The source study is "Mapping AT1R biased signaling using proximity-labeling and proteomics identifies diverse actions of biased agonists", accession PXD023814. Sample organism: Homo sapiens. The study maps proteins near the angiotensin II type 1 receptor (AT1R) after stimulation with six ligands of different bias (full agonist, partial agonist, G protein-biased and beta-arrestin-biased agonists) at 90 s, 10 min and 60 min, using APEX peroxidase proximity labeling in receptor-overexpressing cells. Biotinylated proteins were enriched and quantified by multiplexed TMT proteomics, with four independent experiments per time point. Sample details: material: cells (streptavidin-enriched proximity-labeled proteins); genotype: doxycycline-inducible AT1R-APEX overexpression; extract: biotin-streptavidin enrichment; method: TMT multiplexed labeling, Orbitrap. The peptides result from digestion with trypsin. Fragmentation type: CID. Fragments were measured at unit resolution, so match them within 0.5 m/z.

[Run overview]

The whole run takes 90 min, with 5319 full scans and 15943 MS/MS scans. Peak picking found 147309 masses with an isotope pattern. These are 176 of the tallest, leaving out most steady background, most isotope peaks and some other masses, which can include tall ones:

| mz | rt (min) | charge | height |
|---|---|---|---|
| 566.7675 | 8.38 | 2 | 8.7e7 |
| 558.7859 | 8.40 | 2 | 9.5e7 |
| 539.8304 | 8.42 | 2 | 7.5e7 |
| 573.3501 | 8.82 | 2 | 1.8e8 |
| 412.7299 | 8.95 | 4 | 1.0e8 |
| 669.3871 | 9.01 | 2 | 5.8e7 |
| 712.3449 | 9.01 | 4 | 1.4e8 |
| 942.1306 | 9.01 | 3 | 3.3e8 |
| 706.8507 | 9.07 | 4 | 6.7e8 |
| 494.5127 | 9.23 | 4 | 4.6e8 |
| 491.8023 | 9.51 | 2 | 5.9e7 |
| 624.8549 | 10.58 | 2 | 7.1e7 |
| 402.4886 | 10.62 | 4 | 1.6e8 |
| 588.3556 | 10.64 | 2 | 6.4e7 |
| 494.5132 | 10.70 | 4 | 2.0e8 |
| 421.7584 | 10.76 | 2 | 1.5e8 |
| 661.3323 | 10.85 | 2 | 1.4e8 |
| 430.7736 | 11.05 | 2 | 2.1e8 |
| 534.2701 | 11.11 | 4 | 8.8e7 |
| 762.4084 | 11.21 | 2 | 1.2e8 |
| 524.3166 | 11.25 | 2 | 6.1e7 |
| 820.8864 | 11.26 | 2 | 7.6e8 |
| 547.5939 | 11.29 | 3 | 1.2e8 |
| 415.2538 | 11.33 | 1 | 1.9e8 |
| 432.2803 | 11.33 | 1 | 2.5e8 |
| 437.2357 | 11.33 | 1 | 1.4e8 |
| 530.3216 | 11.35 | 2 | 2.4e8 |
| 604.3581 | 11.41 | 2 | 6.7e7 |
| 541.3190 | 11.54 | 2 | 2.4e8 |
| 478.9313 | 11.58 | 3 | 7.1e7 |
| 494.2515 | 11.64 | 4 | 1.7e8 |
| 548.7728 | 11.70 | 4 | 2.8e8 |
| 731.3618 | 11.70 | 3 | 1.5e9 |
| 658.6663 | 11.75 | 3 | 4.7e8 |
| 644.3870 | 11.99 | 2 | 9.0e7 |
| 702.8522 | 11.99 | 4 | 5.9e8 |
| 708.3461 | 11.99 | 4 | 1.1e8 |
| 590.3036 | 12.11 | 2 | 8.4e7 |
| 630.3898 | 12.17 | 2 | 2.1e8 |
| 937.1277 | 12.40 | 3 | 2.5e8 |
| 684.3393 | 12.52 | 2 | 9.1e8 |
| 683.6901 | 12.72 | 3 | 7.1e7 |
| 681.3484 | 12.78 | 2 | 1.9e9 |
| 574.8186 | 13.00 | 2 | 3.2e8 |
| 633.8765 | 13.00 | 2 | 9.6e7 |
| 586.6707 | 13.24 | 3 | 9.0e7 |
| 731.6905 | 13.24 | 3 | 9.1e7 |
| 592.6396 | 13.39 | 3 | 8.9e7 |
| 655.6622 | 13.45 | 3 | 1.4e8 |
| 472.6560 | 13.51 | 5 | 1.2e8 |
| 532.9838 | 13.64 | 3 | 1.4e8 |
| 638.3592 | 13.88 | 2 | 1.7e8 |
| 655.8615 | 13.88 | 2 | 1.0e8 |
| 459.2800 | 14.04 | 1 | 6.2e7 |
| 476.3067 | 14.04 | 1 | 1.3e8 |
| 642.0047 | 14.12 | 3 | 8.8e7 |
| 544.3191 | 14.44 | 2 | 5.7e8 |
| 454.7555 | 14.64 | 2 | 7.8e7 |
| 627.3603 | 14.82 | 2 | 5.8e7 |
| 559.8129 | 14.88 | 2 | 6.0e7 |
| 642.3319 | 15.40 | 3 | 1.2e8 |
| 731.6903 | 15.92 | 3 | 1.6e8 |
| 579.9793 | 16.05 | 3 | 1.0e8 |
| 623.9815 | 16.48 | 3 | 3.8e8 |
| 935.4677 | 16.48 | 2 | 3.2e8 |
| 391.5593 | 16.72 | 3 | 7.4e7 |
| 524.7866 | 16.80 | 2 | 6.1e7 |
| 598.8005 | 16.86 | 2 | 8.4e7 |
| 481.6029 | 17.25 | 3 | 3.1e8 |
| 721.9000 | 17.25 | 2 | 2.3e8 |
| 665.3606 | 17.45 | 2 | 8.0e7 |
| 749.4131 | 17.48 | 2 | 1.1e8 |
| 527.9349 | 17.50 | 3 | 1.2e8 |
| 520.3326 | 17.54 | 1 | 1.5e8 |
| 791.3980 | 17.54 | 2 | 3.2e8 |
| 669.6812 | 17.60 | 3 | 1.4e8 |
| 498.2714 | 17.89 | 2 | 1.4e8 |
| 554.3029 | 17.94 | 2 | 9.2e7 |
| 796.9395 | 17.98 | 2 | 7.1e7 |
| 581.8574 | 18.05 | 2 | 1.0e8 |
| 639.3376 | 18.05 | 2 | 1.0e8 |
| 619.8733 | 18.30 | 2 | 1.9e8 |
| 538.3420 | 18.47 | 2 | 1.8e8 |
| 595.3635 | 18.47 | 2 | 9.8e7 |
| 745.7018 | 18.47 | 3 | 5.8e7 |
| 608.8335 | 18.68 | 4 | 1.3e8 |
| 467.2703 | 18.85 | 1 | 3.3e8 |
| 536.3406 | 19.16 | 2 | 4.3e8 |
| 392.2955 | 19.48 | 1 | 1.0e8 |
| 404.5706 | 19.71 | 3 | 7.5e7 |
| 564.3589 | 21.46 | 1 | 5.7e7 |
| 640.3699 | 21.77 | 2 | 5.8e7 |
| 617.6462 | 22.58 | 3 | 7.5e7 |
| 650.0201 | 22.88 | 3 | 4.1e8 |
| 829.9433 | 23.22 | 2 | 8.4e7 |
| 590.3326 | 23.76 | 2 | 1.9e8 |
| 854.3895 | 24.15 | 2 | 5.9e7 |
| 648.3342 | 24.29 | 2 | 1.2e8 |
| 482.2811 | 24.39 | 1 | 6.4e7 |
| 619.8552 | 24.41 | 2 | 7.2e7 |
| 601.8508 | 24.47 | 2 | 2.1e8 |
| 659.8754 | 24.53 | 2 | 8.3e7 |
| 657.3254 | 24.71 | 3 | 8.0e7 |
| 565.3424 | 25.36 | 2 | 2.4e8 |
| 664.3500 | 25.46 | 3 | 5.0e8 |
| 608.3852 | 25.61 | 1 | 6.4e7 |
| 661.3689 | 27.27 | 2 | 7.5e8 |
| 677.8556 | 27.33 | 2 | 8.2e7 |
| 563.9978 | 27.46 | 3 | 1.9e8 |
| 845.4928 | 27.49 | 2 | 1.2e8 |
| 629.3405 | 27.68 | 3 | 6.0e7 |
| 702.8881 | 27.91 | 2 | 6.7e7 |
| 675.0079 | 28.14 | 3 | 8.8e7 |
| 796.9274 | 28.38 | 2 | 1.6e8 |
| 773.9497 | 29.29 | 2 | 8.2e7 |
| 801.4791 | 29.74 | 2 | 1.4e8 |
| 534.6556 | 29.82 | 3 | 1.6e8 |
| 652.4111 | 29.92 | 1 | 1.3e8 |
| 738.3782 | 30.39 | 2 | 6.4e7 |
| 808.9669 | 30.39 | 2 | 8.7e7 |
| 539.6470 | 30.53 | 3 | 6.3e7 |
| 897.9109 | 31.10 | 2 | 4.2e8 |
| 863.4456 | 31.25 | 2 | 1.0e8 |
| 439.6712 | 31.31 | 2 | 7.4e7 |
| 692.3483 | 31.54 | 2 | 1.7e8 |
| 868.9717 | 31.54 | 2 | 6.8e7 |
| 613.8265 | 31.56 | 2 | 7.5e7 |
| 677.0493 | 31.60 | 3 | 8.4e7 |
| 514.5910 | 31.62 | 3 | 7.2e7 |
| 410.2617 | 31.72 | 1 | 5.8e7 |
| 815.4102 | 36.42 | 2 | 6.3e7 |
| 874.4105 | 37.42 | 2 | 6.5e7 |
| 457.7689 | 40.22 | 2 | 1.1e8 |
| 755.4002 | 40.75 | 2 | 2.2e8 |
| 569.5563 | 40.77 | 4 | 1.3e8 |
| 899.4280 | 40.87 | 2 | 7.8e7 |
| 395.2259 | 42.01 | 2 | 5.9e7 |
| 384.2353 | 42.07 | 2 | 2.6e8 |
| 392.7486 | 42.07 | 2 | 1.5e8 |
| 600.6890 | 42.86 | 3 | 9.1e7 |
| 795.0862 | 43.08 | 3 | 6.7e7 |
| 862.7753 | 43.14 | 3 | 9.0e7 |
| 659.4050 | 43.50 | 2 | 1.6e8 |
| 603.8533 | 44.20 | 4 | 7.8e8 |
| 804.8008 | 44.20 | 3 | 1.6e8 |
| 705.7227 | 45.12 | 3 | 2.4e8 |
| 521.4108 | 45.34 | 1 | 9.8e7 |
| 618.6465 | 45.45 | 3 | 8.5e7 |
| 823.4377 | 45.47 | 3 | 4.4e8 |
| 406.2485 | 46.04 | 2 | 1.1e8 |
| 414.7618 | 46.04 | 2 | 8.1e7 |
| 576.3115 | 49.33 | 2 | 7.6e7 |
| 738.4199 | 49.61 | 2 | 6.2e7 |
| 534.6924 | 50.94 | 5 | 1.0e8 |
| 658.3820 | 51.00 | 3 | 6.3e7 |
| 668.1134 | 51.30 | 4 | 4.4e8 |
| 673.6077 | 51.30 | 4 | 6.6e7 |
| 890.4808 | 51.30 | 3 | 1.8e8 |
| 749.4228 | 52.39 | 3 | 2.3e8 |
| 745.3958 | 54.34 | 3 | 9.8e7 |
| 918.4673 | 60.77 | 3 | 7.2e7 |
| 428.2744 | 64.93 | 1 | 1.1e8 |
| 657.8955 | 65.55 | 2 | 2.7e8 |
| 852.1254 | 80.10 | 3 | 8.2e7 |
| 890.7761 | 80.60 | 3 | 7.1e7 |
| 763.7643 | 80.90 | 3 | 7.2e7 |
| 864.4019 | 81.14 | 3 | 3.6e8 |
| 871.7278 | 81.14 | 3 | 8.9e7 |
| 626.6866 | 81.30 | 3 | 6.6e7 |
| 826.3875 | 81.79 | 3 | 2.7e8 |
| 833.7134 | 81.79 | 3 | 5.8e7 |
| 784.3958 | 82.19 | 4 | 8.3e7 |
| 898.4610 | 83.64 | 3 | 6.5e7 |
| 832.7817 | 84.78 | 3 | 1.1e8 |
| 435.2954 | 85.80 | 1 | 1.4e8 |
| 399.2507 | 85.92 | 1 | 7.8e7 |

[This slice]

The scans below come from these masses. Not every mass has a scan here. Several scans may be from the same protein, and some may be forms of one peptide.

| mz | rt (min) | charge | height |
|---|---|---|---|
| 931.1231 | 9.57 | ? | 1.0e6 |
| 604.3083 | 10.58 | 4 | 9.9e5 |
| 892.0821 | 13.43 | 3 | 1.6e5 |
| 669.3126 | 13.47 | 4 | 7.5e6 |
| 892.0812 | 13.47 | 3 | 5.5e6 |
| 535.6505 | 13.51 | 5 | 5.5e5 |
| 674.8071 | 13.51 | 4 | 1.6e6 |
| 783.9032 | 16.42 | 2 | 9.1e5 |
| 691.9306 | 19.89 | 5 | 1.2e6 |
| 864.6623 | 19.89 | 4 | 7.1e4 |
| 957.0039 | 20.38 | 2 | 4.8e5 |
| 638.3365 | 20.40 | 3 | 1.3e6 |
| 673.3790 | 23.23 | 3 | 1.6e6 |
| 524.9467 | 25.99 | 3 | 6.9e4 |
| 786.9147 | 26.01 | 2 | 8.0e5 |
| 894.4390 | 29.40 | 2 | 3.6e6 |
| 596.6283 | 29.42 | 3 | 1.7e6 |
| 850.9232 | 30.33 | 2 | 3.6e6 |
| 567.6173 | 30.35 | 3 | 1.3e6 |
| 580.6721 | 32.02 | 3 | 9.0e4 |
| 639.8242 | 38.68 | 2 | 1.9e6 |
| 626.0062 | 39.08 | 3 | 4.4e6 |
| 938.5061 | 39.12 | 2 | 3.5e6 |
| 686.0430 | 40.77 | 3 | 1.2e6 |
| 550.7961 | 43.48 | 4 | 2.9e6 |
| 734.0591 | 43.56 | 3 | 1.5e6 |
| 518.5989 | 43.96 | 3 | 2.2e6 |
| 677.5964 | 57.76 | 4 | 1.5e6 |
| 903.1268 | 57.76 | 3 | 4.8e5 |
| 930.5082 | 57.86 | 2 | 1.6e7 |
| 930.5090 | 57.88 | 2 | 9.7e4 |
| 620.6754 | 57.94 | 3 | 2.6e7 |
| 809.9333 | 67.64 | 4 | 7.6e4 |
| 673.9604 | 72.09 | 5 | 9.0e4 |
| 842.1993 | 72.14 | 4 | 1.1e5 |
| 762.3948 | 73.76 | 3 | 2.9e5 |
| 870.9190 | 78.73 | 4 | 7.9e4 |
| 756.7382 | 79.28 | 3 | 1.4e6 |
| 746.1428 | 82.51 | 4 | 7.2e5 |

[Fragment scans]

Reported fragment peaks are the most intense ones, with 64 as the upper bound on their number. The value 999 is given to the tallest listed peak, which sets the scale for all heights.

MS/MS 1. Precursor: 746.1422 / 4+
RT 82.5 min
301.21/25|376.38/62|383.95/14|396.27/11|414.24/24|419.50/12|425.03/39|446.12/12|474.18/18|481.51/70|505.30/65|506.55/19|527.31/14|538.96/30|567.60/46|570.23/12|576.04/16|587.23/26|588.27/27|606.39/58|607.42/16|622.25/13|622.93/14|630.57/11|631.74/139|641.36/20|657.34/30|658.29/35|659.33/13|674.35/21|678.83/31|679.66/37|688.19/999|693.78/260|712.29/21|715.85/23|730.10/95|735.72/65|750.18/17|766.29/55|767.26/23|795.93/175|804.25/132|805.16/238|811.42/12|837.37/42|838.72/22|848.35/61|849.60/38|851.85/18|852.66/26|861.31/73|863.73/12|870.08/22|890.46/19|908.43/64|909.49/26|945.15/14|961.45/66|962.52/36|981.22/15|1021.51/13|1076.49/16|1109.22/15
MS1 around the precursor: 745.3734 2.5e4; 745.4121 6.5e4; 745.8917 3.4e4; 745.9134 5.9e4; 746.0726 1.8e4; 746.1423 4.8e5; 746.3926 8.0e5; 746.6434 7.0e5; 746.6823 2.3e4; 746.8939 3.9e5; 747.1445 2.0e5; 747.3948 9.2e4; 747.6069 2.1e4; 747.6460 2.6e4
Fragment ions:
  688.19 b10^2+
  631.74 b9^2+
  804.25 y12^2+
  961.45 b6
  505.30 y2
  908.43 y6
  376.38 y1
  848.35 b5
  606.39 y3
  766.29 y4
  837.37 y5
  962.52 b6 isotope
  909.49 y6 isotope
  767.26 y4 isotope
  607.42 y3 isotope
Call: (+229.16)-DDQFLLDGQLLPDNFIAAC(+57.02)TEK(+229.16) - 0.99
Protein: S-formylglutathione hydrolase (ESD, P10768)

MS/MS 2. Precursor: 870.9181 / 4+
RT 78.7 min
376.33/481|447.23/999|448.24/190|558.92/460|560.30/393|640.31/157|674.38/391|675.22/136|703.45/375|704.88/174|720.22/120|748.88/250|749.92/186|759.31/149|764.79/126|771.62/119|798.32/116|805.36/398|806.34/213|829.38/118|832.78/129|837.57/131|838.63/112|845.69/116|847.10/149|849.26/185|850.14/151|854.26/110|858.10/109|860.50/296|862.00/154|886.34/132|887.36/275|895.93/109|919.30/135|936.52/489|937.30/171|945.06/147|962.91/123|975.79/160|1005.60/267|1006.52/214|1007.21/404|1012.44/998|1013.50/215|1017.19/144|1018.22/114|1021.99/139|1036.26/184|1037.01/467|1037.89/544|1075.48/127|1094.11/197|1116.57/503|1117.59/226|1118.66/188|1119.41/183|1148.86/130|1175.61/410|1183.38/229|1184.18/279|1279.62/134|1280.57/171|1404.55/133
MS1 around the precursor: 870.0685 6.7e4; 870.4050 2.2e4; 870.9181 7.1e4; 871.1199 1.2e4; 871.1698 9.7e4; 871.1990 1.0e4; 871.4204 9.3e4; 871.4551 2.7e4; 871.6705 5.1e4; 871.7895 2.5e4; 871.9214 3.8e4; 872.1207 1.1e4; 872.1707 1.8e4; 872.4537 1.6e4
Fragment ions:
  447.23 y2
  1116.57 b8
  936.52 y14^2+
  376.33 y1
  1037.01 b16^2+
  805.36 b12^2+
  560.30 y3
  674.38 y4
  887.36 b13^2+
  1183.38 y18^2+
  1117.59 b8 isotope
  448.24 y2 isotope
  704.88 y10^2+
  1021.99 y16^2+
  675.22 y4 isotope
  1279.62 b9
  886.34 b6
  837.57 y5
Call: (+229.16)-TLDPDDMVYC(+57.02)GIYDNALDNDNYNLAK(+229.16) - 0.99
Protein: Glycogen debranching enzyme (AGL, P35573)

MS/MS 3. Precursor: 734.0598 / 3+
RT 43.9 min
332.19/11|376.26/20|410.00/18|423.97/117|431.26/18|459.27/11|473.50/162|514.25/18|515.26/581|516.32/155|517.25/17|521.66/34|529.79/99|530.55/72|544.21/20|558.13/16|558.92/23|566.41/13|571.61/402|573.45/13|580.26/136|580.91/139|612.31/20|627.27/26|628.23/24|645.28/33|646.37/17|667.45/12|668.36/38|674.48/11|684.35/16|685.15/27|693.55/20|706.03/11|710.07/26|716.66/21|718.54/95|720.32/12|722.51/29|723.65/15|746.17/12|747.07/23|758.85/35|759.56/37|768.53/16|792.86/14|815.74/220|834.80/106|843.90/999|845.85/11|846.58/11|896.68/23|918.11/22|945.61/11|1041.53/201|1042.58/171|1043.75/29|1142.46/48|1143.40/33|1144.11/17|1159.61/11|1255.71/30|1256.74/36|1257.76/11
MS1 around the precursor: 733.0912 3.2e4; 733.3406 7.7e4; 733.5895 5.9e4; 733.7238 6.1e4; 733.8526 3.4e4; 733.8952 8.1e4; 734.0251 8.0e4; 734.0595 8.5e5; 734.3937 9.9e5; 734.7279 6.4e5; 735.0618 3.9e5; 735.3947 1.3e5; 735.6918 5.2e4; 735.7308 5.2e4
Fragment ions:
  843.90 y15^2+
  515.26 b3
  815.74 b13^2+
  1041.53 y9
  473.50 b7^2+
  516.32 b3 isotope
  580.26 b9^2+
  423.97 b6^2+
  834.80 y15-H2O^2+ or y15-NH3^2+
  529.79 b8^2+
  1142.46 y10
  1256.74 b10
  758.85 b12^2+
  1143.40 y10 isotope
  1255.71 y11
  612.31 b4
  693.55 b11^2+
  1257.76 b10 isotope
Call: (+229.16)-GIDPPHVLTPEMIPPSDR - 0.99
Protein: Epidermal growth factor receptor substrate 15 (EPS15, P42566)

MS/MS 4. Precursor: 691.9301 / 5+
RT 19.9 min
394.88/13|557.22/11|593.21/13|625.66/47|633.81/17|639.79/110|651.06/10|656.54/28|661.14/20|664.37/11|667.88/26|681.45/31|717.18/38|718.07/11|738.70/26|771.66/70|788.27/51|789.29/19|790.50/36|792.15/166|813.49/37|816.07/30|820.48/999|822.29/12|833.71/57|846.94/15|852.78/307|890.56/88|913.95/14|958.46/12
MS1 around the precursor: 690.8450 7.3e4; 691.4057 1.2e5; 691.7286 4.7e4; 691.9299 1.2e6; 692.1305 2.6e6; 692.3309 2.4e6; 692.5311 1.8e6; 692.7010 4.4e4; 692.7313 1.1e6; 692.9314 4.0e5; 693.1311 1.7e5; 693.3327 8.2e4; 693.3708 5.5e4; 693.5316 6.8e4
Fragment ions:
  852.78 b21^3+
  792.15 b12^2+
  890.56 b6
  788.27 y6
  717.18 y5
  789.29 y6 isotope
  718.07 y5 isotope
Call: (+229.16)-NPHQALLHTANRPEDEC(+57.02)VGEGLAC(+57.02)HQLC(+57.02) - 0.90
Protein: Receptor tyrosine-protein kinase erbB-2 (ERBB2, P04626)

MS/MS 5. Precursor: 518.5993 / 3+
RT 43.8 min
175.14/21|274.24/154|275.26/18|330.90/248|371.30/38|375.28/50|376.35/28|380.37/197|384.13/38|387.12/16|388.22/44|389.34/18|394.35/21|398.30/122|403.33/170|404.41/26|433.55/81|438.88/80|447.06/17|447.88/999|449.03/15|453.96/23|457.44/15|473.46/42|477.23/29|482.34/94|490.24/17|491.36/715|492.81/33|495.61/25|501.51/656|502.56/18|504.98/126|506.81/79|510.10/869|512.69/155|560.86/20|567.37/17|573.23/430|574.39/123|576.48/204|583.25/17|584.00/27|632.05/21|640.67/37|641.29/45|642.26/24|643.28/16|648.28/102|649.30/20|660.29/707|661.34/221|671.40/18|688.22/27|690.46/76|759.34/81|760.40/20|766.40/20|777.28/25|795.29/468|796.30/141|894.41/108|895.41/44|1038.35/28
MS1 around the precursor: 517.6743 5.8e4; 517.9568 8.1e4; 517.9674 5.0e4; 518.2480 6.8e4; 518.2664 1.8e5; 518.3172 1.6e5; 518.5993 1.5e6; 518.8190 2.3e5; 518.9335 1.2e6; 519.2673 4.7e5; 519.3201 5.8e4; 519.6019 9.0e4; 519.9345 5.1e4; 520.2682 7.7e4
Fragment ions:
  447.88 b6^2+
  491.36 b7^2+
  660.29 y6
  795.29 b5
  573.23 y5
  330.90 y6^2+
  661.34 y6 isotope
  576.48 b9^2+
  380.37 y7^2+
  403.33 y3
  512.69 precursor-H2O^3+
  274.24 y2
  796.30 b5 isotope
  574.39 y5 isotope
  398.30 b5^2+
  894.41 b6
  648.28 b4
  482.34 y9^2+ or b7-H2O^2+
  759.34 y7
  438.88 b6-H2O^2+
  690.46 b11^2+
  895.41 b6 isotope
  371.30 y7-H2O^2+
  640.67 b10^2+
  1038.35 b8
  404.41 y3 isotope
  777.28 b5-H2O
  453.96 y8^2+
  175.14 y1
  649.30 b4 isotope
  760.40 y7 isotope
Call: (+229.16)-DMDGFVSGLEVR - 0.99
Protein: Epidermal growth factor receptor substrate 15 (EPS15, P42566)

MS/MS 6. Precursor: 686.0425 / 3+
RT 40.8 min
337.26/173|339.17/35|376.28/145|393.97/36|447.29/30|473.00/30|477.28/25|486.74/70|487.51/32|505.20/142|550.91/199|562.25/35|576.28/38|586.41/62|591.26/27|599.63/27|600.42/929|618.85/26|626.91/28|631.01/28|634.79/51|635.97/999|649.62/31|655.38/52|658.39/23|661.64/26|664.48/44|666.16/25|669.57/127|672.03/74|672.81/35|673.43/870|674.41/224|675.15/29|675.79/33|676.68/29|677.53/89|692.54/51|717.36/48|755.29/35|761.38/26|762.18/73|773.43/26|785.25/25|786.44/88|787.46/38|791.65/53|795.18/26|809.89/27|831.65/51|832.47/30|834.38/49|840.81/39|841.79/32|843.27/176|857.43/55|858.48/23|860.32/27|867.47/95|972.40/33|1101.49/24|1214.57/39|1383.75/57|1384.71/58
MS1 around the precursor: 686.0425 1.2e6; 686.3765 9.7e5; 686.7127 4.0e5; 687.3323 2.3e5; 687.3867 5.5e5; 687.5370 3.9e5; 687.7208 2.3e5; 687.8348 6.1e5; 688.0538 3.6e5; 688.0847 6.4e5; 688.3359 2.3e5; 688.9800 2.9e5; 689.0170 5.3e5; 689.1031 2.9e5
Fragment ions:
  635.97 b9^2+
  600.42 b8^2+
  673.43 y4
  674.41 y4 isotope
  550.91 b7^2+
  337.26 y4^2+
  376.28 y1
  505.20 y2
  786.44 y5
  762.18 b4
  1384.71 b10 isotope
  1383.75 b10
  857.43 y6
  655.38 y4-H2O
  576.28 y3
  787.46 y5 isotope
  972.40 b6
  858.48 y6 isotope
Call: (+229.16)-EDQC(+57.02)PLQVALPAEK(+229.16) - 0.99
Protein: Protein naked cuticle homolog 2 (NKD2, Q969F2)

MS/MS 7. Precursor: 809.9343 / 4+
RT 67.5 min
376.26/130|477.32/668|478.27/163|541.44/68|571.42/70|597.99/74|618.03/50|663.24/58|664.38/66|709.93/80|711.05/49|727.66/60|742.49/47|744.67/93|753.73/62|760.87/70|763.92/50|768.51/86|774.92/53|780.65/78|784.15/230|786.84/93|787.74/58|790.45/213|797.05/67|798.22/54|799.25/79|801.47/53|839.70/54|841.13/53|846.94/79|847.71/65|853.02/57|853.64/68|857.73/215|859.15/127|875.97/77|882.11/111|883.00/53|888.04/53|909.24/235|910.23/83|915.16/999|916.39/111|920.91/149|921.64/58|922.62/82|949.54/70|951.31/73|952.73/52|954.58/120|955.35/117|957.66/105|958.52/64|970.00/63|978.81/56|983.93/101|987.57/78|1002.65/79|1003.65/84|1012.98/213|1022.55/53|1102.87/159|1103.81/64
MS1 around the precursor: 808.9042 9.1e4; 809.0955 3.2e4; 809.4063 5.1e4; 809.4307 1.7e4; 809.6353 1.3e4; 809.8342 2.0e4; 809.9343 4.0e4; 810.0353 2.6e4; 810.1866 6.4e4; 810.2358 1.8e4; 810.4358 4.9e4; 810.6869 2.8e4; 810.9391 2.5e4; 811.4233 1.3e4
Fragment ions:
  477.32 y2
  784.15 b13-H2O^2+
  857.73 b14-H2O^2+
  1012.98 y18-H2O^2+
  478.27 y2 isotope
  1102.87 b19^2+
  920.91 y16^2+
  376.26 y1
  954.58 a7
  957.66 b16-H2O^2+
  709.93 y12^2+
  571.42 b3
Call: (+229.16)-ELVPDQAVISDSTFSLANSPGSESVTK(+229.16) - 0.90
Protein: A-kinase anchor protein 13 (AKAP13, Q12802)

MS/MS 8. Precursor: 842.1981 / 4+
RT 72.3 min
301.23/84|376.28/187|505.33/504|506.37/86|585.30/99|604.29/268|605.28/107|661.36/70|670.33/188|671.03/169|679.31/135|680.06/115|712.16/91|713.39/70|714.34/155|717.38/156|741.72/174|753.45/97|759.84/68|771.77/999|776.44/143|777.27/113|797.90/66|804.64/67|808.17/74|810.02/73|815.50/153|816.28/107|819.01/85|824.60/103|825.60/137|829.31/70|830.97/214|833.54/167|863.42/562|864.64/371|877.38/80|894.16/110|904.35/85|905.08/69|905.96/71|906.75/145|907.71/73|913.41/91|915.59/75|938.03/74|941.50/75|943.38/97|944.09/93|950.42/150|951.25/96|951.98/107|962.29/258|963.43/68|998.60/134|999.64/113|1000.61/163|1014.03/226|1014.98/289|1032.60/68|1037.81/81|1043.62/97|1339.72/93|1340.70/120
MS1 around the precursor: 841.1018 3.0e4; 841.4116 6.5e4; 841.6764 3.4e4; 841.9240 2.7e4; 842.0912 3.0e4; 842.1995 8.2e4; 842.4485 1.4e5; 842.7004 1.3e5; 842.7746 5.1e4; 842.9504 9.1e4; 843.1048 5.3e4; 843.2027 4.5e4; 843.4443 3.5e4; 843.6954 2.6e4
Fragment ions:
  771.77 y12^2+
  863.42 b7
  505.33 y2
  604.29 y3
  1014.03 y17^2+
  376.28 y1
  717.38 y4
  776.44 b6
  998.60 y7
  1340.70 y10-NH3
  605.28 y3 isotope
  913.41 b18^2+
  506.37 y2 isotope
  301.23 b1
  661.36 a5
Call: (+229.16)-APPPPSSPPPGGAPDGSEPSPDFPALLVEK(+229.16) - 0.90
Protein: Phosphatidylinositol 3-kinase regulatory subunit beta (PIK3R2, O00459)

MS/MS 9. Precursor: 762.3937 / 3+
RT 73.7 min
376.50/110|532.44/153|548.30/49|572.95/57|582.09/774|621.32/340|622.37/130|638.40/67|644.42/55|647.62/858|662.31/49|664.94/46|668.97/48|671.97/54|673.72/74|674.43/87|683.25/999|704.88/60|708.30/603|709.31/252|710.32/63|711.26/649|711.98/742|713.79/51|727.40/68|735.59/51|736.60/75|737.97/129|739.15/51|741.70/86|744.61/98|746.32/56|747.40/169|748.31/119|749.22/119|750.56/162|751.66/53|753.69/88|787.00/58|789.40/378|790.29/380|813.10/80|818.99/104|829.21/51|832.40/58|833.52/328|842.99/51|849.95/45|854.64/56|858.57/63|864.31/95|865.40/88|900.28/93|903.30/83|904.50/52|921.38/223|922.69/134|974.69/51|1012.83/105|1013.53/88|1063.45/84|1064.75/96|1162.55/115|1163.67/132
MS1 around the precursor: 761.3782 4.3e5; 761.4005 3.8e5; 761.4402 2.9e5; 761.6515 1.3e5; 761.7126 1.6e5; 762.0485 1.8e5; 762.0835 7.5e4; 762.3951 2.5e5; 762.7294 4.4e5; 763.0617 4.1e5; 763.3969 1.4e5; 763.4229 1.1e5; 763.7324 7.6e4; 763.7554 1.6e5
Fragment ions:
  683.25 b10^2+
  647.62 b9^2+
  711.26 b11^2+
  708.30 y6
  789.40 b13^2+
  621.32 y5
  709.31 y6 isotope
  921.38 y9
  747.40 y7-H2O
  532.44 b7^2+
  622.37 y5 isotope
  1162.55 b8
  1012.83 b17^2+
  864.31 y8
  900.28 b6
  1063.45 b7
  638.40 b9-H2O^2+
  829.21 b5
Call: (+229.16)-EILDEAYVMAGVGSPYVSR - 0.90
Protein: Receptor tyrosine-protein kinase erbB-2 (ERBB2, P04626)

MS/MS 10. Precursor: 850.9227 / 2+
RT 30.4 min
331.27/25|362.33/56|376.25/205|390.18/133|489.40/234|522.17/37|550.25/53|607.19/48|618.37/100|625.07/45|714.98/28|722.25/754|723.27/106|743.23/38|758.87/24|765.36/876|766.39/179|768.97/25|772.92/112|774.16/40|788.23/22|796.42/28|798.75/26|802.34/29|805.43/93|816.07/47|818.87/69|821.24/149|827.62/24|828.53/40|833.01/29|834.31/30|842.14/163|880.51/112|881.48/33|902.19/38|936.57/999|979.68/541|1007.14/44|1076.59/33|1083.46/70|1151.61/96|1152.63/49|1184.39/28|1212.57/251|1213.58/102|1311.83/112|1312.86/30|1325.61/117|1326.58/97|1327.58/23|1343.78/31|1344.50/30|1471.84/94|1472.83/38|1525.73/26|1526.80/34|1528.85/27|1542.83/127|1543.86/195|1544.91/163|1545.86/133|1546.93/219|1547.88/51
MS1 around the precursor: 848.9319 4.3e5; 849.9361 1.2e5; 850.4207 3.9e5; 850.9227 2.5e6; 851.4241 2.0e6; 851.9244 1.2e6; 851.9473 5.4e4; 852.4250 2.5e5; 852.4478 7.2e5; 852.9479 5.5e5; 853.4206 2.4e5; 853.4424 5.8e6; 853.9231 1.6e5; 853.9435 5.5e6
Fragment ions:
  936.57 b6
  765.36 y4
  722.25 b4
  979.68 y6
  1212.57 b8
  489.40 y2
  376.25 y1
  766.39 y4 isotope
  842.14 precursor-H2O^2+
  821.24 b5
  390.18 b1
  1325.61 b9
  880.51 y5
  1311.83 y9
  723.27 b4 isotope
  1213.58 b8 isotope
  618.37 y3
  1326.58 b9 isotope
  1151.61 y8
  1083.46 b7
  362.33 a1
  550.25 b2
  1152.63 y8 isotope
  607.19 b3
  522.17 a2
  1076.59 y7-H2O
  881.48 y5 isotope
  1312.86 y9 isotope
Call: (+229.16)-C(+57.02)C(+57.02)GDVDFEIK(+229.16) - 0.99
Protein: Phospholipid scramblase 1 (PLSCR1, O15162)

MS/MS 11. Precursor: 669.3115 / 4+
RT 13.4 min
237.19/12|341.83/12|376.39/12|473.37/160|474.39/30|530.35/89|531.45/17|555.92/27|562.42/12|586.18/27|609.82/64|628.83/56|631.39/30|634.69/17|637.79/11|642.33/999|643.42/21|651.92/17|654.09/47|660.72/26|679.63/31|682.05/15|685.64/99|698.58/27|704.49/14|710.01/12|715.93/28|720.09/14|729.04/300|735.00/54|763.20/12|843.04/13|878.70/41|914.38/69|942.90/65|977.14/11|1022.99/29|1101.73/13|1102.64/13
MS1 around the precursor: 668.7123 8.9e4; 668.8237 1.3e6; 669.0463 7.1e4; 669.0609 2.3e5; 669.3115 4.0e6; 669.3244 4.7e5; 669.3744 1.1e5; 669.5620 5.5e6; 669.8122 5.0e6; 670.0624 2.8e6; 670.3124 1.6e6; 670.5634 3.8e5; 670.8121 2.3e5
Fragment ions:
  473.37 y2
  530.35 y3
  914.38 b14^2+
  942.90 b15^2+
  878.70 b13^2+
  474.39 y2 isotope
  631.39 y4
  660.72 y15^3+
  531.45 y3 isotope
Call: (+229.16)-GPLPTDC(+57.02)C(+57.02)HEQC(+57.02)AAGC(+57.02)TGPK(+229.16) - 0.99
Protein: Receptor tyrosine-protein kinase erbB-2 (ERBB2, P04626)

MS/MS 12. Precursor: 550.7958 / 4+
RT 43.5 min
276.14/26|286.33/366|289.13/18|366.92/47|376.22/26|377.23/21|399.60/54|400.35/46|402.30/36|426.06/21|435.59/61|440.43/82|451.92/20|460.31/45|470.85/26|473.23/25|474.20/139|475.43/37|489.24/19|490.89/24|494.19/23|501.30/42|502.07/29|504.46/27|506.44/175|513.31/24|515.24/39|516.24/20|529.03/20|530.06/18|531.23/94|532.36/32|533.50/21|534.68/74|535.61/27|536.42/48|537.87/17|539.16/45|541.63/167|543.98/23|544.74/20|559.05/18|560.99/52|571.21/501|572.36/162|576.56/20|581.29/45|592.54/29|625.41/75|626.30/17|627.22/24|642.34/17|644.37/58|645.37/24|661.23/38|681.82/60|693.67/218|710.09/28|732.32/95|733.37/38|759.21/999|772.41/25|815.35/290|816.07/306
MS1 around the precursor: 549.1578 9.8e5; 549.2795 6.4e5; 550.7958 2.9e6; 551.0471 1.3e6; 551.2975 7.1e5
The same neutral mass as scan 3, in a different charge state and at about the same time. Recurring here: that scan's b3, b11^2+ and b12^2+.
Fragment ions:
  759.21 b12^2+
  571.21 y5
  286.33 y5^2+
  815.35 y7
  693.67 b11^2+
  572.36 y5 isotope
  474.20 y4
  515.24 b3
Call: (+229.16)-GIDPPHVLTPEMIPPSDR - 0.98
Protein: Epidermal growth factor receptor substrate 15 (EPS15, P42566)

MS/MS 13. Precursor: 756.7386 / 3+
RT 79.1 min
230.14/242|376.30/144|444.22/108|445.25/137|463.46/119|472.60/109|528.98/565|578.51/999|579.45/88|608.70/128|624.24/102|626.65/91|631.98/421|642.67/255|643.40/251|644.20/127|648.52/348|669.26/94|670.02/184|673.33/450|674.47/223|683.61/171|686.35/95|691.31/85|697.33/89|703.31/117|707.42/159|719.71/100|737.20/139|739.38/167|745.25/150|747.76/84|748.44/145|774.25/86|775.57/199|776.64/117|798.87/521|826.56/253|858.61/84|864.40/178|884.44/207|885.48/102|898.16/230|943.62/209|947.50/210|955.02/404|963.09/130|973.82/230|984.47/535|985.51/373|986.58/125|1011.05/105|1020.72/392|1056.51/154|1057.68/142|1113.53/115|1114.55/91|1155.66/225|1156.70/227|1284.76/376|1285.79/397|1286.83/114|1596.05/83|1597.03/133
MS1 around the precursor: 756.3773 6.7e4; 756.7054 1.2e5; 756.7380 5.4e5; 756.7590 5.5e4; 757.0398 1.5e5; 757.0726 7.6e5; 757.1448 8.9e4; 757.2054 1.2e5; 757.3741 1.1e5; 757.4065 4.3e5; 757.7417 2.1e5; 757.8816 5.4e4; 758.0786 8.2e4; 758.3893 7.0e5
Fragment ions:
  578.51 b8^2+
  528.98 b7^2+
  984.47 y10
  798.87 b12^2+
  673.33 y7
  955.02 b16^2+
  1284.76 b9
  985.51 y10 isotope
  230.14 y2
  1155.66 b8
  674.47 y7 isotope
  943.62 b6
  1056.51 b7
  1113.53 y11
  1011.05 b17-H2O^2+
  1114.55 y11 isotope
  774.25 y8
  691.31 b10^2+
  1596.05 b12
Call: (+229.16)-LLQETELVEPLTPSGAMPN - 0.90
Protein: Receptor tyrosine-protein kinase erbB-2 (ERBB2, P04626)

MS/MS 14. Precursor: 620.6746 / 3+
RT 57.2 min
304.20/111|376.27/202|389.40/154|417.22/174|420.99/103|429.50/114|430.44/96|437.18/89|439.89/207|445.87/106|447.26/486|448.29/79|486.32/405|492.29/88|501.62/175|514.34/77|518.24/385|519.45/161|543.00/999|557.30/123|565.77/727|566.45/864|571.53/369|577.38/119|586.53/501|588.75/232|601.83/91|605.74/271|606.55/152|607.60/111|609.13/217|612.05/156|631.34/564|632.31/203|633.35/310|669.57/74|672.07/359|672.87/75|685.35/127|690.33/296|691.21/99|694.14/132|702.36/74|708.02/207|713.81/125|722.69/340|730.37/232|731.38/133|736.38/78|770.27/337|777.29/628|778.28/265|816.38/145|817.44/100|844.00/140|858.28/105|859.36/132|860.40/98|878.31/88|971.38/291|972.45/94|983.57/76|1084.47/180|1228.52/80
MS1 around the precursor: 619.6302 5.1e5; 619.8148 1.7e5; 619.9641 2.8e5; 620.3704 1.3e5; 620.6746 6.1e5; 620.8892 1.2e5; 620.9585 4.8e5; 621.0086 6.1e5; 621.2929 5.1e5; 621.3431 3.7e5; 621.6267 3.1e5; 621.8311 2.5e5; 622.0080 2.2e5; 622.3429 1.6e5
Fragment ions:
  565.77 b8^2+
  631.34 y5
  518.24 y4
  571.53 b3
  672.07 b10^2+
  722.69 b11^2+
  730.37 y6
  588.75 y10^2+
  632.31 y5 isotope
  501.62 b7^2+
  417.22 y3
  816.38 b5
  731.38 y6 isotope
  859.36 y7
  685.35 b4
  304.20 y2
  492.29 b7-H2O^2+
  983.57 b7-H2O
Call: (+229.16)-IIDNMGQEVITLER - 0.99
Protein: Phospholipid scramblase 1 (PLSCR1, O15162)

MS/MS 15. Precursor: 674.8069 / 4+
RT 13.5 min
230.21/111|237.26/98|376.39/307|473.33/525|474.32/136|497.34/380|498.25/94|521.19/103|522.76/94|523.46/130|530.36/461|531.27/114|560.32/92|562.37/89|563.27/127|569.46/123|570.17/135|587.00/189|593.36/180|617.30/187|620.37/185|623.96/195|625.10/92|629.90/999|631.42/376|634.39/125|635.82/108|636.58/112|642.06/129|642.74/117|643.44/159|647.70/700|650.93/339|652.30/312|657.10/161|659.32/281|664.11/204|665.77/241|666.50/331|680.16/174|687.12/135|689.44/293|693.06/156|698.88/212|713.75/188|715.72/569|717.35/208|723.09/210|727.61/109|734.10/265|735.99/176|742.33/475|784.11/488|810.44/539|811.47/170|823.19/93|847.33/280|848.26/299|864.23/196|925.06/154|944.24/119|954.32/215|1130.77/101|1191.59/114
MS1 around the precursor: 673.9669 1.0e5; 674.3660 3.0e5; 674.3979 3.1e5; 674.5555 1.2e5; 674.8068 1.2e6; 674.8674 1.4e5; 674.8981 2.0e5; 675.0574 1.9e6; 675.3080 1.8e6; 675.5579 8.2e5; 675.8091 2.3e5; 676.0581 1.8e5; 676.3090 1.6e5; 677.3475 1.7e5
Fragment ions: none made
Call: no reliable match

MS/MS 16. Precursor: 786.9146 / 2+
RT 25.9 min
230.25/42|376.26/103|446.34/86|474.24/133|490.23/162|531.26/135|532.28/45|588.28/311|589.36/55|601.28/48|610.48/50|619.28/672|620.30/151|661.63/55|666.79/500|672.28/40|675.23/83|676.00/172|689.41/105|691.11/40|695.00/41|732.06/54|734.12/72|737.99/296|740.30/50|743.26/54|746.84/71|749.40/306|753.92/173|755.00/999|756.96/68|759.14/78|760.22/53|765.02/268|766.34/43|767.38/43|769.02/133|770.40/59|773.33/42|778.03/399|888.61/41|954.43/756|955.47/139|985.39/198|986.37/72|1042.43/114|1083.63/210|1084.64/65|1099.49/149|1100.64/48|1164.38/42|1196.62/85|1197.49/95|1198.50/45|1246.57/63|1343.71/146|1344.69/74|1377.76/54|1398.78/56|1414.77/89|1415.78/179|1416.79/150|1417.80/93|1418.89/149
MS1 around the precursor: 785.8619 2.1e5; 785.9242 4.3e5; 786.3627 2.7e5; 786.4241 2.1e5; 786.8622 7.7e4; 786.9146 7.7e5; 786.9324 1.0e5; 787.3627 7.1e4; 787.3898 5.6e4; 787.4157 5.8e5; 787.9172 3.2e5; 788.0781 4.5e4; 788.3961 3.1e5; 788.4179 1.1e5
Fragment ions:
  954.43 b8
  619.28 y5
  778.03 precursor-H2O^2+
  588.28 b4
  985.39 y9
  490.23 y4
  620.30 y5 isotope
  1099.49 y11
  955.47 b8 isotope
  531.26 b3
  474.24 b2
  1042.43 y10
  446.34 a2
  1196.62 b10
  986.37 y9 isotope
  1246.57 y12
  1398.78 b12
  589.36 b4 isotope
  1100.64 y11 isotope
  601.28 y5-H2O
  532.28 b3 isotope
  773.33 y7-H2O
Call: (+229.16)-PFGGPPGDELTTR - 0.99
Protein: ARF GTPase-activating protein GIT1 (GIT1, Q9Y2X7)

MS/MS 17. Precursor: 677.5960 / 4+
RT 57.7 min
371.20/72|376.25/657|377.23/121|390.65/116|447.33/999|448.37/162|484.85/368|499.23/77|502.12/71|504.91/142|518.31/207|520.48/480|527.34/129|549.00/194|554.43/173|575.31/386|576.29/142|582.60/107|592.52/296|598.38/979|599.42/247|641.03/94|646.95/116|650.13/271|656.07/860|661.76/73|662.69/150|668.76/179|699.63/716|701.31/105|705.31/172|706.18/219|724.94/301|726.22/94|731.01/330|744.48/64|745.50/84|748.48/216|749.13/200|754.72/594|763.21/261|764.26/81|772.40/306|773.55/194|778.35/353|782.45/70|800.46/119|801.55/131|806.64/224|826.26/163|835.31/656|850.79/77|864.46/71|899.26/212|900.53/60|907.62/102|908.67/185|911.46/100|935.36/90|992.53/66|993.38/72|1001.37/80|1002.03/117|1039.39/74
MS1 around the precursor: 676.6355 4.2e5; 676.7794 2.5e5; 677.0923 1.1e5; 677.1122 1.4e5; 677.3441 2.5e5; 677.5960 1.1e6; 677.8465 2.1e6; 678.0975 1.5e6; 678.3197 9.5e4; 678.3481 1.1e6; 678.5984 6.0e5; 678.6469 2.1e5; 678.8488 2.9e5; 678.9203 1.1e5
Fragment ions:
  447.33 y2
  598.38 b4
  656.07 y11^2+
  699.63 b13^2+
  376.25 y1
  835.31 y15^2+
  575.31 y4
  650.13 b12^2+
  599.42 b4 isotope
  806.64 y14^2+
  518.31 y3
  705.31 y12^2+
  448.37 y2 isotope
  576.29 y4 isotope
  527.34 b3
  377.23 y1 isotope
  907.62 b17-H2O^2+
  911.46 b7
  1001.37 b19^2+
  499.23 a3
  1039.39 b9
  782.45 b6
  992.53 b19-H2O^2+
Call: (+229.16)-SPLAPSEGAGSDVFDGDLGMGAAK(+229.16) - 0.99
Protein: Receptor tyrosine-protein kinase erbB-2 (ERBB2, P04626)

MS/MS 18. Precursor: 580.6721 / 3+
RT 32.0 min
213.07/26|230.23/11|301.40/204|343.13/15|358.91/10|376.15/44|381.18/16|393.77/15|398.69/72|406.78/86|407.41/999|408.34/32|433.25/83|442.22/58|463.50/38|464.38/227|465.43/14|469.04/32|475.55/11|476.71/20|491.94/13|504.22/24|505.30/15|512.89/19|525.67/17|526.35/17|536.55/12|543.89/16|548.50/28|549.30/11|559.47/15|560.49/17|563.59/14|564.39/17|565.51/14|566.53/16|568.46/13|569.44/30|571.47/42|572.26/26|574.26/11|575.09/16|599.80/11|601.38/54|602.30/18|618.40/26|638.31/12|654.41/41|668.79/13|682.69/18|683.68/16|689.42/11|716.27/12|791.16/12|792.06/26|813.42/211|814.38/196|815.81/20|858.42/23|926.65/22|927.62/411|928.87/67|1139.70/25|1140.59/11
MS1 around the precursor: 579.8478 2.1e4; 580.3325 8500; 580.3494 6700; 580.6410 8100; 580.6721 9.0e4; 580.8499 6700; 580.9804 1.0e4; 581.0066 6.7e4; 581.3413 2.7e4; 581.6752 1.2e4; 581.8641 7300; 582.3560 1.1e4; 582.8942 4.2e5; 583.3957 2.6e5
Fragment ions:
  407.41 y6^2+
  927.62 b7
  464.38 b7^2+
  813.42 y6
  301.40 y4^2+
  433.25 y2
  601.38 y4
  376.15 y1
  654.41 b11^2+
  1139.70 b9
  926.65 y7
  602.30 y4 isotope
Call: (+229.16)-PGSETIIPDPAGK(+229.16) - 0.99
Protein: Peroxiredoxin-4 (PRDX4, Q13162)

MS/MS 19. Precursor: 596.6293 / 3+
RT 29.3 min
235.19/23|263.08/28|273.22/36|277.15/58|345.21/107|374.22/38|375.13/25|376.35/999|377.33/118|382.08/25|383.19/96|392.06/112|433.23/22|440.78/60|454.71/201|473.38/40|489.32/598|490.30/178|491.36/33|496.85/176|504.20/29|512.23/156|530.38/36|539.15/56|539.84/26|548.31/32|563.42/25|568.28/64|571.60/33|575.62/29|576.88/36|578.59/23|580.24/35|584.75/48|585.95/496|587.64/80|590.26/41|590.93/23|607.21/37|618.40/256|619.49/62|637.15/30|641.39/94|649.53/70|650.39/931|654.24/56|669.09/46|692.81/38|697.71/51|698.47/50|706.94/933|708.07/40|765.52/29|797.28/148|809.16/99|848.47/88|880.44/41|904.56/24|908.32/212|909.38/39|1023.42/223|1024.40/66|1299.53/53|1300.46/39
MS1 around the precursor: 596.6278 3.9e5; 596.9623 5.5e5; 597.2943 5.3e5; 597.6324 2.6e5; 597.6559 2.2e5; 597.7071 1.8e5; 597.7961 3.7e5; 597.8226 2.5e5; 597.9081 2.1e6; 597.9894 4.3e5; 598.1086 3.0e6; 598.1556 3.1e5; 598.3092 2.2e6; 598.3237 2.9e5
Against scan 10, this peptide measures about 87.04 Da heavier. Recurring here: that scan's y1, y2, y3, y4 and y5. Shifted by that mass: that scan's b2 to 637.15 (b3 here), b4 to 809.16 (b5 here), b5 to 908.32 (b6 here), b6 to 1023.42 (b7 here), b8 to 1299.53 (b9 here).
Fragment ions:
  376.35 y1
  706.94 b10^2+
  650.39 b9^2+
  489.32 y2
  585.95 b8^2+
  618.40 y3
  1023.42 b7
  908.32 b6
  454.71 b6^2+
  512.23 b7^2+
  377.33 y1 isotope
  809.16 b5
  383.19 y4^2+
  641.39 b9-H2O^2+
  1024.40 b7 isotope
  619.49 y3 isotope
  440.78 y5^2+
  1299.53 b9
  880.44 y5
  909.38 b6 isotope
  1300.46 b9 isotope
  637.15 b3
  765.52 y4
Call: (+229.16)-SC(+57.02)C(+57.02)GDVDFEIK(+229.16) - 0.99
Protein: Phospholipid scramblase 1 (PLSCR1, O15162)

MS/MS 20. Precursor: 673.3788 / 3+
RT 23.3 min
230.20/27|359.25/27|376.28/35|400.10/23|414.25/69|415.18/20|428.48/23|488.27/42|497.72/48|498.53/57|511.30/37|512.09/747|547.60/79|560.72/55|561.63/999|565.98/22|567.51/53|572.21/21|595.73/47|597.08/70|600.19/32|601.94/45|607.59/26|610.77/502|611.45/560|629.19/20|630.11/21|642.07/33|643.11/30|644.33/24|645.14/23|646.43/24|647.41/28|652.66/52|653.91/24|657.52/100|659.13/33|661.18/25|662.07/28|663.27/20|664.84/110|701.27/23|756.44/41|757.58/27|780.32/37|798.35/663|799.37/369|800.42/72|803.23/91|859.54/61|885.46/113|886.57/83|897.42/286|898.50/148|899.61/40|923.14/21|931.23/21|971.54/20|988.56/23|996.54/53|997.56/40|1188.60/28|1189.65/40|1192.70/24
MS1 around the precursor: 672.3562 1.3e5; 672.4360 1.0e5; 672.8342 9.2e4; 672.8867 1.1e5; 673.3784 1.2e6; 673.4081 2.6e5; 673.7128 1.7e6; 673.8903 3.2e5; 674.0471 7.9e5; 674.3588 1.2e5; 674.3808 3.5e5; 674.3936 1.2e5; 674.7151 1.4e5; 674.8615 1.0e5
Fragment ions:
  561.63 b8^2+
  512.09 b7^2+
  798.35 y8
  610.77 b9^2+
  799.37 y8 isotope
  897.42 y9
  898.50 y9 isotope
  885.46 b6
  657.52 b4
  803.23 b13^2+
  414.25 y4
  996.54 y10
  756.44 b5
  997.56 y10 isotope
  780.32 y8-H2O
  701.27 y7
  415.18 y4 isotope
Call: (+229.16)-SQVLVEHVVPASEPAAR - 0.99
Protein: Protein naked cuticle homolog 2 (NKD2, Q969F2)

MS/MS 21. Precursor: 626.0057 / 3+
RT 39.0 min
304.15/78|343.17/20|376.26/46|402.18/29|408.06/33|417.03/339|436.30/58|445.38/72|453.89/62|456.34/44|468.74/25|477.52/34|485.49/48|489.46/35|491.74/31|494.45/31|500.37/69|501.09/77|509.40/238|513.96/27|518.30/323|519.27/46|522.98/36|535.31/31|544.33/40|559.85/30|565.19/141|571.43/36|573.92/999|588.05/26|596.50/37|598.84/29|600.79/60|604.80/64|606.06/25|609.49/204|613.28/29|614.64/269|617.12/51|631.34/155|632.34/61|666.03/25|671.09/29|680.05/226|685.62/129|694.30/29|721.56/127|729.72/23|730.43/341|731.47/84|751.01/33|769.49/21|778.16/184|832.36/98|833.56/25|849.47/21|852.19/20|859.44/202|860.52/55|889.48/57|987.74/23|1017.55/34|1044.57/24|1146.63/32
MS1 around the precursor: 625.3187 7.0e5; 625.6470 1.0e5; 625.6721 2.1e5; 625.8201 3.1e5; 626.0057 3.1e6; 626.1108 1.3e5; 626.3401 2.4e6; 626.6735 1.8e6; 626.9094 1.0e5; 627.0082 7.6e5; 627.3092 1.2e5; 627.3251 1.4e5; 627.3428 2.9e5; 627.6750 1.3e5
Compared with scan 14, the neutral mass is about 15.99 Da heavier. The peaks in common include that scan's b3, y2, y4, y5, y6 and y7. Shifted by that mass, divided by the ion's charge: scan 14's b5 to 832.36, b7^2+ to 509.40, b8^2+ to 573.92, b10^2+ to 680.05.
Fragment ions:
  573.92 b8^2+
  730.43 y6
  417.03 y3 or b5^2+
  518.30 y4
  509.40 b7^2+
  680.05 b10^2+
  859.44 y7
  778.16 b12-H2O^2+
  631.34 y5
  565.19 b8-H2O^2+ or b8-NH3^2+
  721.56 b11-H2O^2+
  832.36 b5
  731.47 y6 isotope
  304.15 y2
  632.34 y5 isotope
  889.48 b6
  860.52 y7 isotope
  519.27 y4 isotope
  456.34 b2
  571.43 b3
  1017.55 b7
  1146.63 b8
  494.45 y8^2+
  1044.57 y9
  343.17 b1
Call: (+229.16)-IIDNM(+15.99)GQEVITLER - 0.99
Protein: Phospholipid scramblase 1 (PLSCR1, O15162)

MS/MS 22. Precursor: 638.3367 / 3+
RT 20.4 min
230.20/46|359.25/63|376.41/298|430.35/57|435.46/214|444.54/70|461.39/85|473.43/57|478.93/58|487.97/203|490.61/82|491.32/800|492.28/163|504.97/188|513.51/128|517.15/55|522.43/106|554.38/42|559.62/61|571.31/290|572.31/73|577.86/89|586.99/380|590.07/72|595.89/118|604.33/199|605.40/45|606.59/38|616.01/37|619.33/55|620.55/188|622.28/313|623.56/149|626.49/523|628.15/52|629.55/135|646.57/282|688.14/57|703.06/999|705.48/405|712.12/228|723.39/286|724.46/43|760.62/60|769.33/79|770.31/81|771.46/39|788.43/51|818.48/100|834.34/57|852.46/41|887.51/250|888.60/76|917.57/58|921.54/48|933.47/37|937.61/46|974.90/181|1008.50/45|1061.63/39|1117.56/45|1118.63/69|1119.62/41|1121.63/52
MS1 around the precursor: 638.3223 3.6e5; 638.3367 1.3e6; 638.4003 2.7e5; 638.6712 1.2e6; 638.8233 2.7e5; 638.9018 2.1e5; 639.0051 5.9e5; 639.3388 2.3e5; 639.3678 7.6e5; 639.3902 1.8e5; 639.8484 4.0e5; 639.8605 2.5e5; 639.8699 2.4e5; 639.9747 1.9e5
Fragment ions:
  703.06 b12-H2O^2+
  491.32 y2
  586.99 b10-H2O^2+
  622.28 y3
  376.41 y1
  723.39 y4
  646.57 b11^2+ or y10-H2O^2+
  887.51 b7
  712.12 b12^2+
  435.46 b7-H2O^2+
  487.97 b8^2+
  604.33 b4
  504.97 y7-H2O^2+
  492.28 y2 isotope
  595.89 b10^2+
  522.43 b9-H2O^2+
  769.33 b13^2+
  888.60 b7 isotope
  359.25 y1-NH3
  430.35 b2
  834.34 y5-H2O
  788.43 b6
  921.54 y6-H2O
  1008.50 y7-H2O
  724.46 y4 isotope
  852.46 y5
  1061.63 b9
Call: (+229.16)-SISSPSVSSETMDK(+229.16) - 0.99
Protein: E3 SUMO-protein ligase RanBP2 (RANBP2, P49792)

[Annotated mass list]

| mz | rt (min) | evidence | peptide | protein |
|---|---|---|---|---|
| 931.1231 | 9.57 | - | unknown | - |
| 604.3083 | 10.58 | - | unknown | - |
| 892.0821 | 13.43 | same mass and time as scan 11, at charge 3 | (+229.16)-GPLPTDC(+57.02)C(+57.02)HEQC(+57.02)AAGC(+57.02)TGPK(+229.16) | ERBB2 |
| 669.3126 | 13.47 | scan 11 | (+229.16)-GPLPTDC(+57.02)C(+57.02)HEQC(+57.02)AAGC(+57.02)TGPK(+229.16) | ERBB2 |
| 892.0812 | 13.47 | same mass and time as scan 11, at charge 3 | (+229.16)-GPLPTDC(+57.02)C(+57.02)HEQC(+57.02)AAGC(+57.02)TGPK(+229.16) | ERBB2 |
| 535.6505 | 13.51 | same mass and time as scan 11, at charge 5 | (+229.16)-GPLPTDC(+57.02)C(+57.02)HEQC(+57.02)AAGC(+57.02)TGPK(+229.16) | ERBB2 |
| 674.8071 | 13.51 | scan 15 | unknown | - |
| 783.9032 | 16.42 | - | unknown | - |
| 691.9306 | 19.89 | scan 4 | (+229.16)-NPHQALLHTANRPEDEC(+57.02)VGEGLAC(+57.02)HQLC(+57.02) | ERBB2 |
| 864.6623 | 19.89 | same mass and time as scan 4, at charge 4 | (+229.16)-NPHQALLHTANRPEDEC(+57.02)VGEGLAC(+57.02)HQLC(+57.02) | ERBB2 |
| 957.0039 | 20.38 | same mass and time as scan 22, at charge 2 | (+229.16)-SISSPSVSSETMDK(+229.16) | RANBP2 |
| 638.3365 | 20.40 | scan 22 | (+229.16)-SISSPSVSSETMDK(+229.16) | RANBP2 |
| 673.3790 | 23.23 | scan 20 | (+229.16)-SQVLVEHVVPASEPAAR | NKD2 |
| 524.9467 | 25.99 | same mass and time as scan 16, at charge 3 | (+229.16)-PFGGPPGDELTTR | GIT1 |
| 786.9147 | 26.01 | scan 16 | (+229.16)-PFGGPPGDELTTR | GIT1 |
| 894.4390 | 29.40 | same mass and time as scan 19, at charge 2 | (+229.16)-SC(+57.02)C(+57.02)GDVDFEIK(+229.16) | PLSCR1 |
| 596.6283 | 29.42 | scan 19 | (+229.16)-SC(+57.02)C(+57.02)GDVDFEIK(+229.16) | PLSCR1 |
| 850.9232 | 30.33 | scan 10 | (+229.16)-C(+57.02)C(+57.02)GDVDFEIK(+229.16) | PLSCR1 |
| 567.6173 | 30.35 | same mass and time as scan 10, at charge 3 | (+229.16)-C(+57.02)C(+57.02)GDVDFEIK(+229.16) | PLSCR1 |
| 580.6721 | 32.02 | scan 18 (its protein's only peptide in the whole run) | (+229.16)-PGSETIIPDPAGK(+229.16) | PRDX4 (rests on one peptide) |
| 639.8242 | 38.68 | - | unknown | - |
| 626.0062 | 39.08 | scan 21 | (+229.16)-IIDNM(+15.99)GQEVITLER | PLSCR1 |
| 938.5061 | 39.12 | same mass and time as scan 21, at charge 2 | (+229.16)-IIDNM(+15.99)GQEVITLER | PLSCR1 |
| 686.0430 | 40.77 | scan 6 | (+229.16)-EDQC(+57.02)PLQVALPAEK(+229.16) | NKD2 |
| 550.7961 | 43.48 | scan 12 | (+229.16)-GIDPPHVLTPEMIPPSDR | EPS15 |
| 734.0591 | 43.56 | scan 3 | (+229.16)-GIDPPHVLTPEMIPPSDR | EPS15 |
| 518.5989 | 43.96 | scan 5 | (+229.16)-DMDGFVSGLEVR | EPS15 |
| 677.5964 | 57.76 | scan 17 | (+229.16)-SPLAPSEGAGSDVFDGDLGMGAAK(+229.16) | ERBB2 |
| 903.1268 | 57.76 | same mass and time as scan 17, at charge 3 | (+229.16)-SPLAPSEGAGSDVFDGDLGMGAAK(+229.16) | ERBB2 |
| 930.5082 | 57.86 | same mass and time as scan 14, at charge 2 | (+229.16)-IIDNMGQEVITLER | PLSCR1 |
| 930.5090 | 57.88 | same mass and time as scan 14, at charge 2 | (+229.16)-IIDNMGQEVITLER | PLSCR1 |
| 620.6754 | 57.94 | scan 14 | (+229.16)-IIDNMGQEVITLER | PLSCR1 |
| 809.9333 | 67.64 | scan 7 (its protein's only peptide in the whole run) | (+229.16)-ELVPDQAVISDSTFSLANSPGSESVTK(+229.16) | AKAP13 (rests on one peptide) |
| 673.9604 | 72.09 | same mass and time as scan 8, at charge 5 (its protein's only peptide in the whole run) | (+229.16)-APPPPSSPPPGGAPDGSEPSPDFPALLVEK(+229.16) | PIK3R2 (rests on one peptide) |
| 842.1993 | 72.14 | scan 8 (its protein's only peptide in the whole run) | (+229.16)-APPPPSSPPPGGAPDGSEPSPDFPALLVEK(+229.16) | PIK3R2 (rests on one peptide) |
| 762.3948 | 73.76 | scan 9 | (+229.16)-EILDEAYVMAGVGSPYVSR | ERBB2 |
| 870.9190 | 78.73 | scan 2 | (+229.16)-TLDPDDMVYC(+57.02)GIYDNALDNDNYNLAK(+229.16) | AGL |
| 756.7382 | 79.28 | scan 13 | (+229.16)-LLQETELVEPLTPSGAMPN | ERBB2 |
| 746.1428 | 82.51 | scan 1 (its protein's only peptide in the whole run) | (+229.16)-DDQFLLDGQLLPDNFIAAC(+57.02)TEK(+229.16) | ESD (rests on one peptide) |

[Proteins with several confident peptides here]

- Scans 3, 5 and 12: 2 peptides of Epidermal growth factor receptor substrate 15 (EPS15, P42566). These scans cover residues 238-249 and 296-313 of its 896 residues.
- Scans 4, 9, 11, 13 and 17: 5 peptides of Receptor tyrosine-protein kinase erbB-2 (ERBB2, P04626). These scans cover residues 229-248, 488-515, 690-708, 766-784 and 1073-1096 of its 1255 residues.
- Scans 6 and 20: 2 peptides of Protein naked cuticle homolog 2 (NKD2, Q969F2). These scans cover residues 61-74 and 299-315 of its 451 residues.
- Scans 10, 14, 19 and 21: 3 peptides of Phospholipid scramblase 1 (PLSCR1, O15162). These scans cover residues 164-177 and 238-248 of its 318 residues.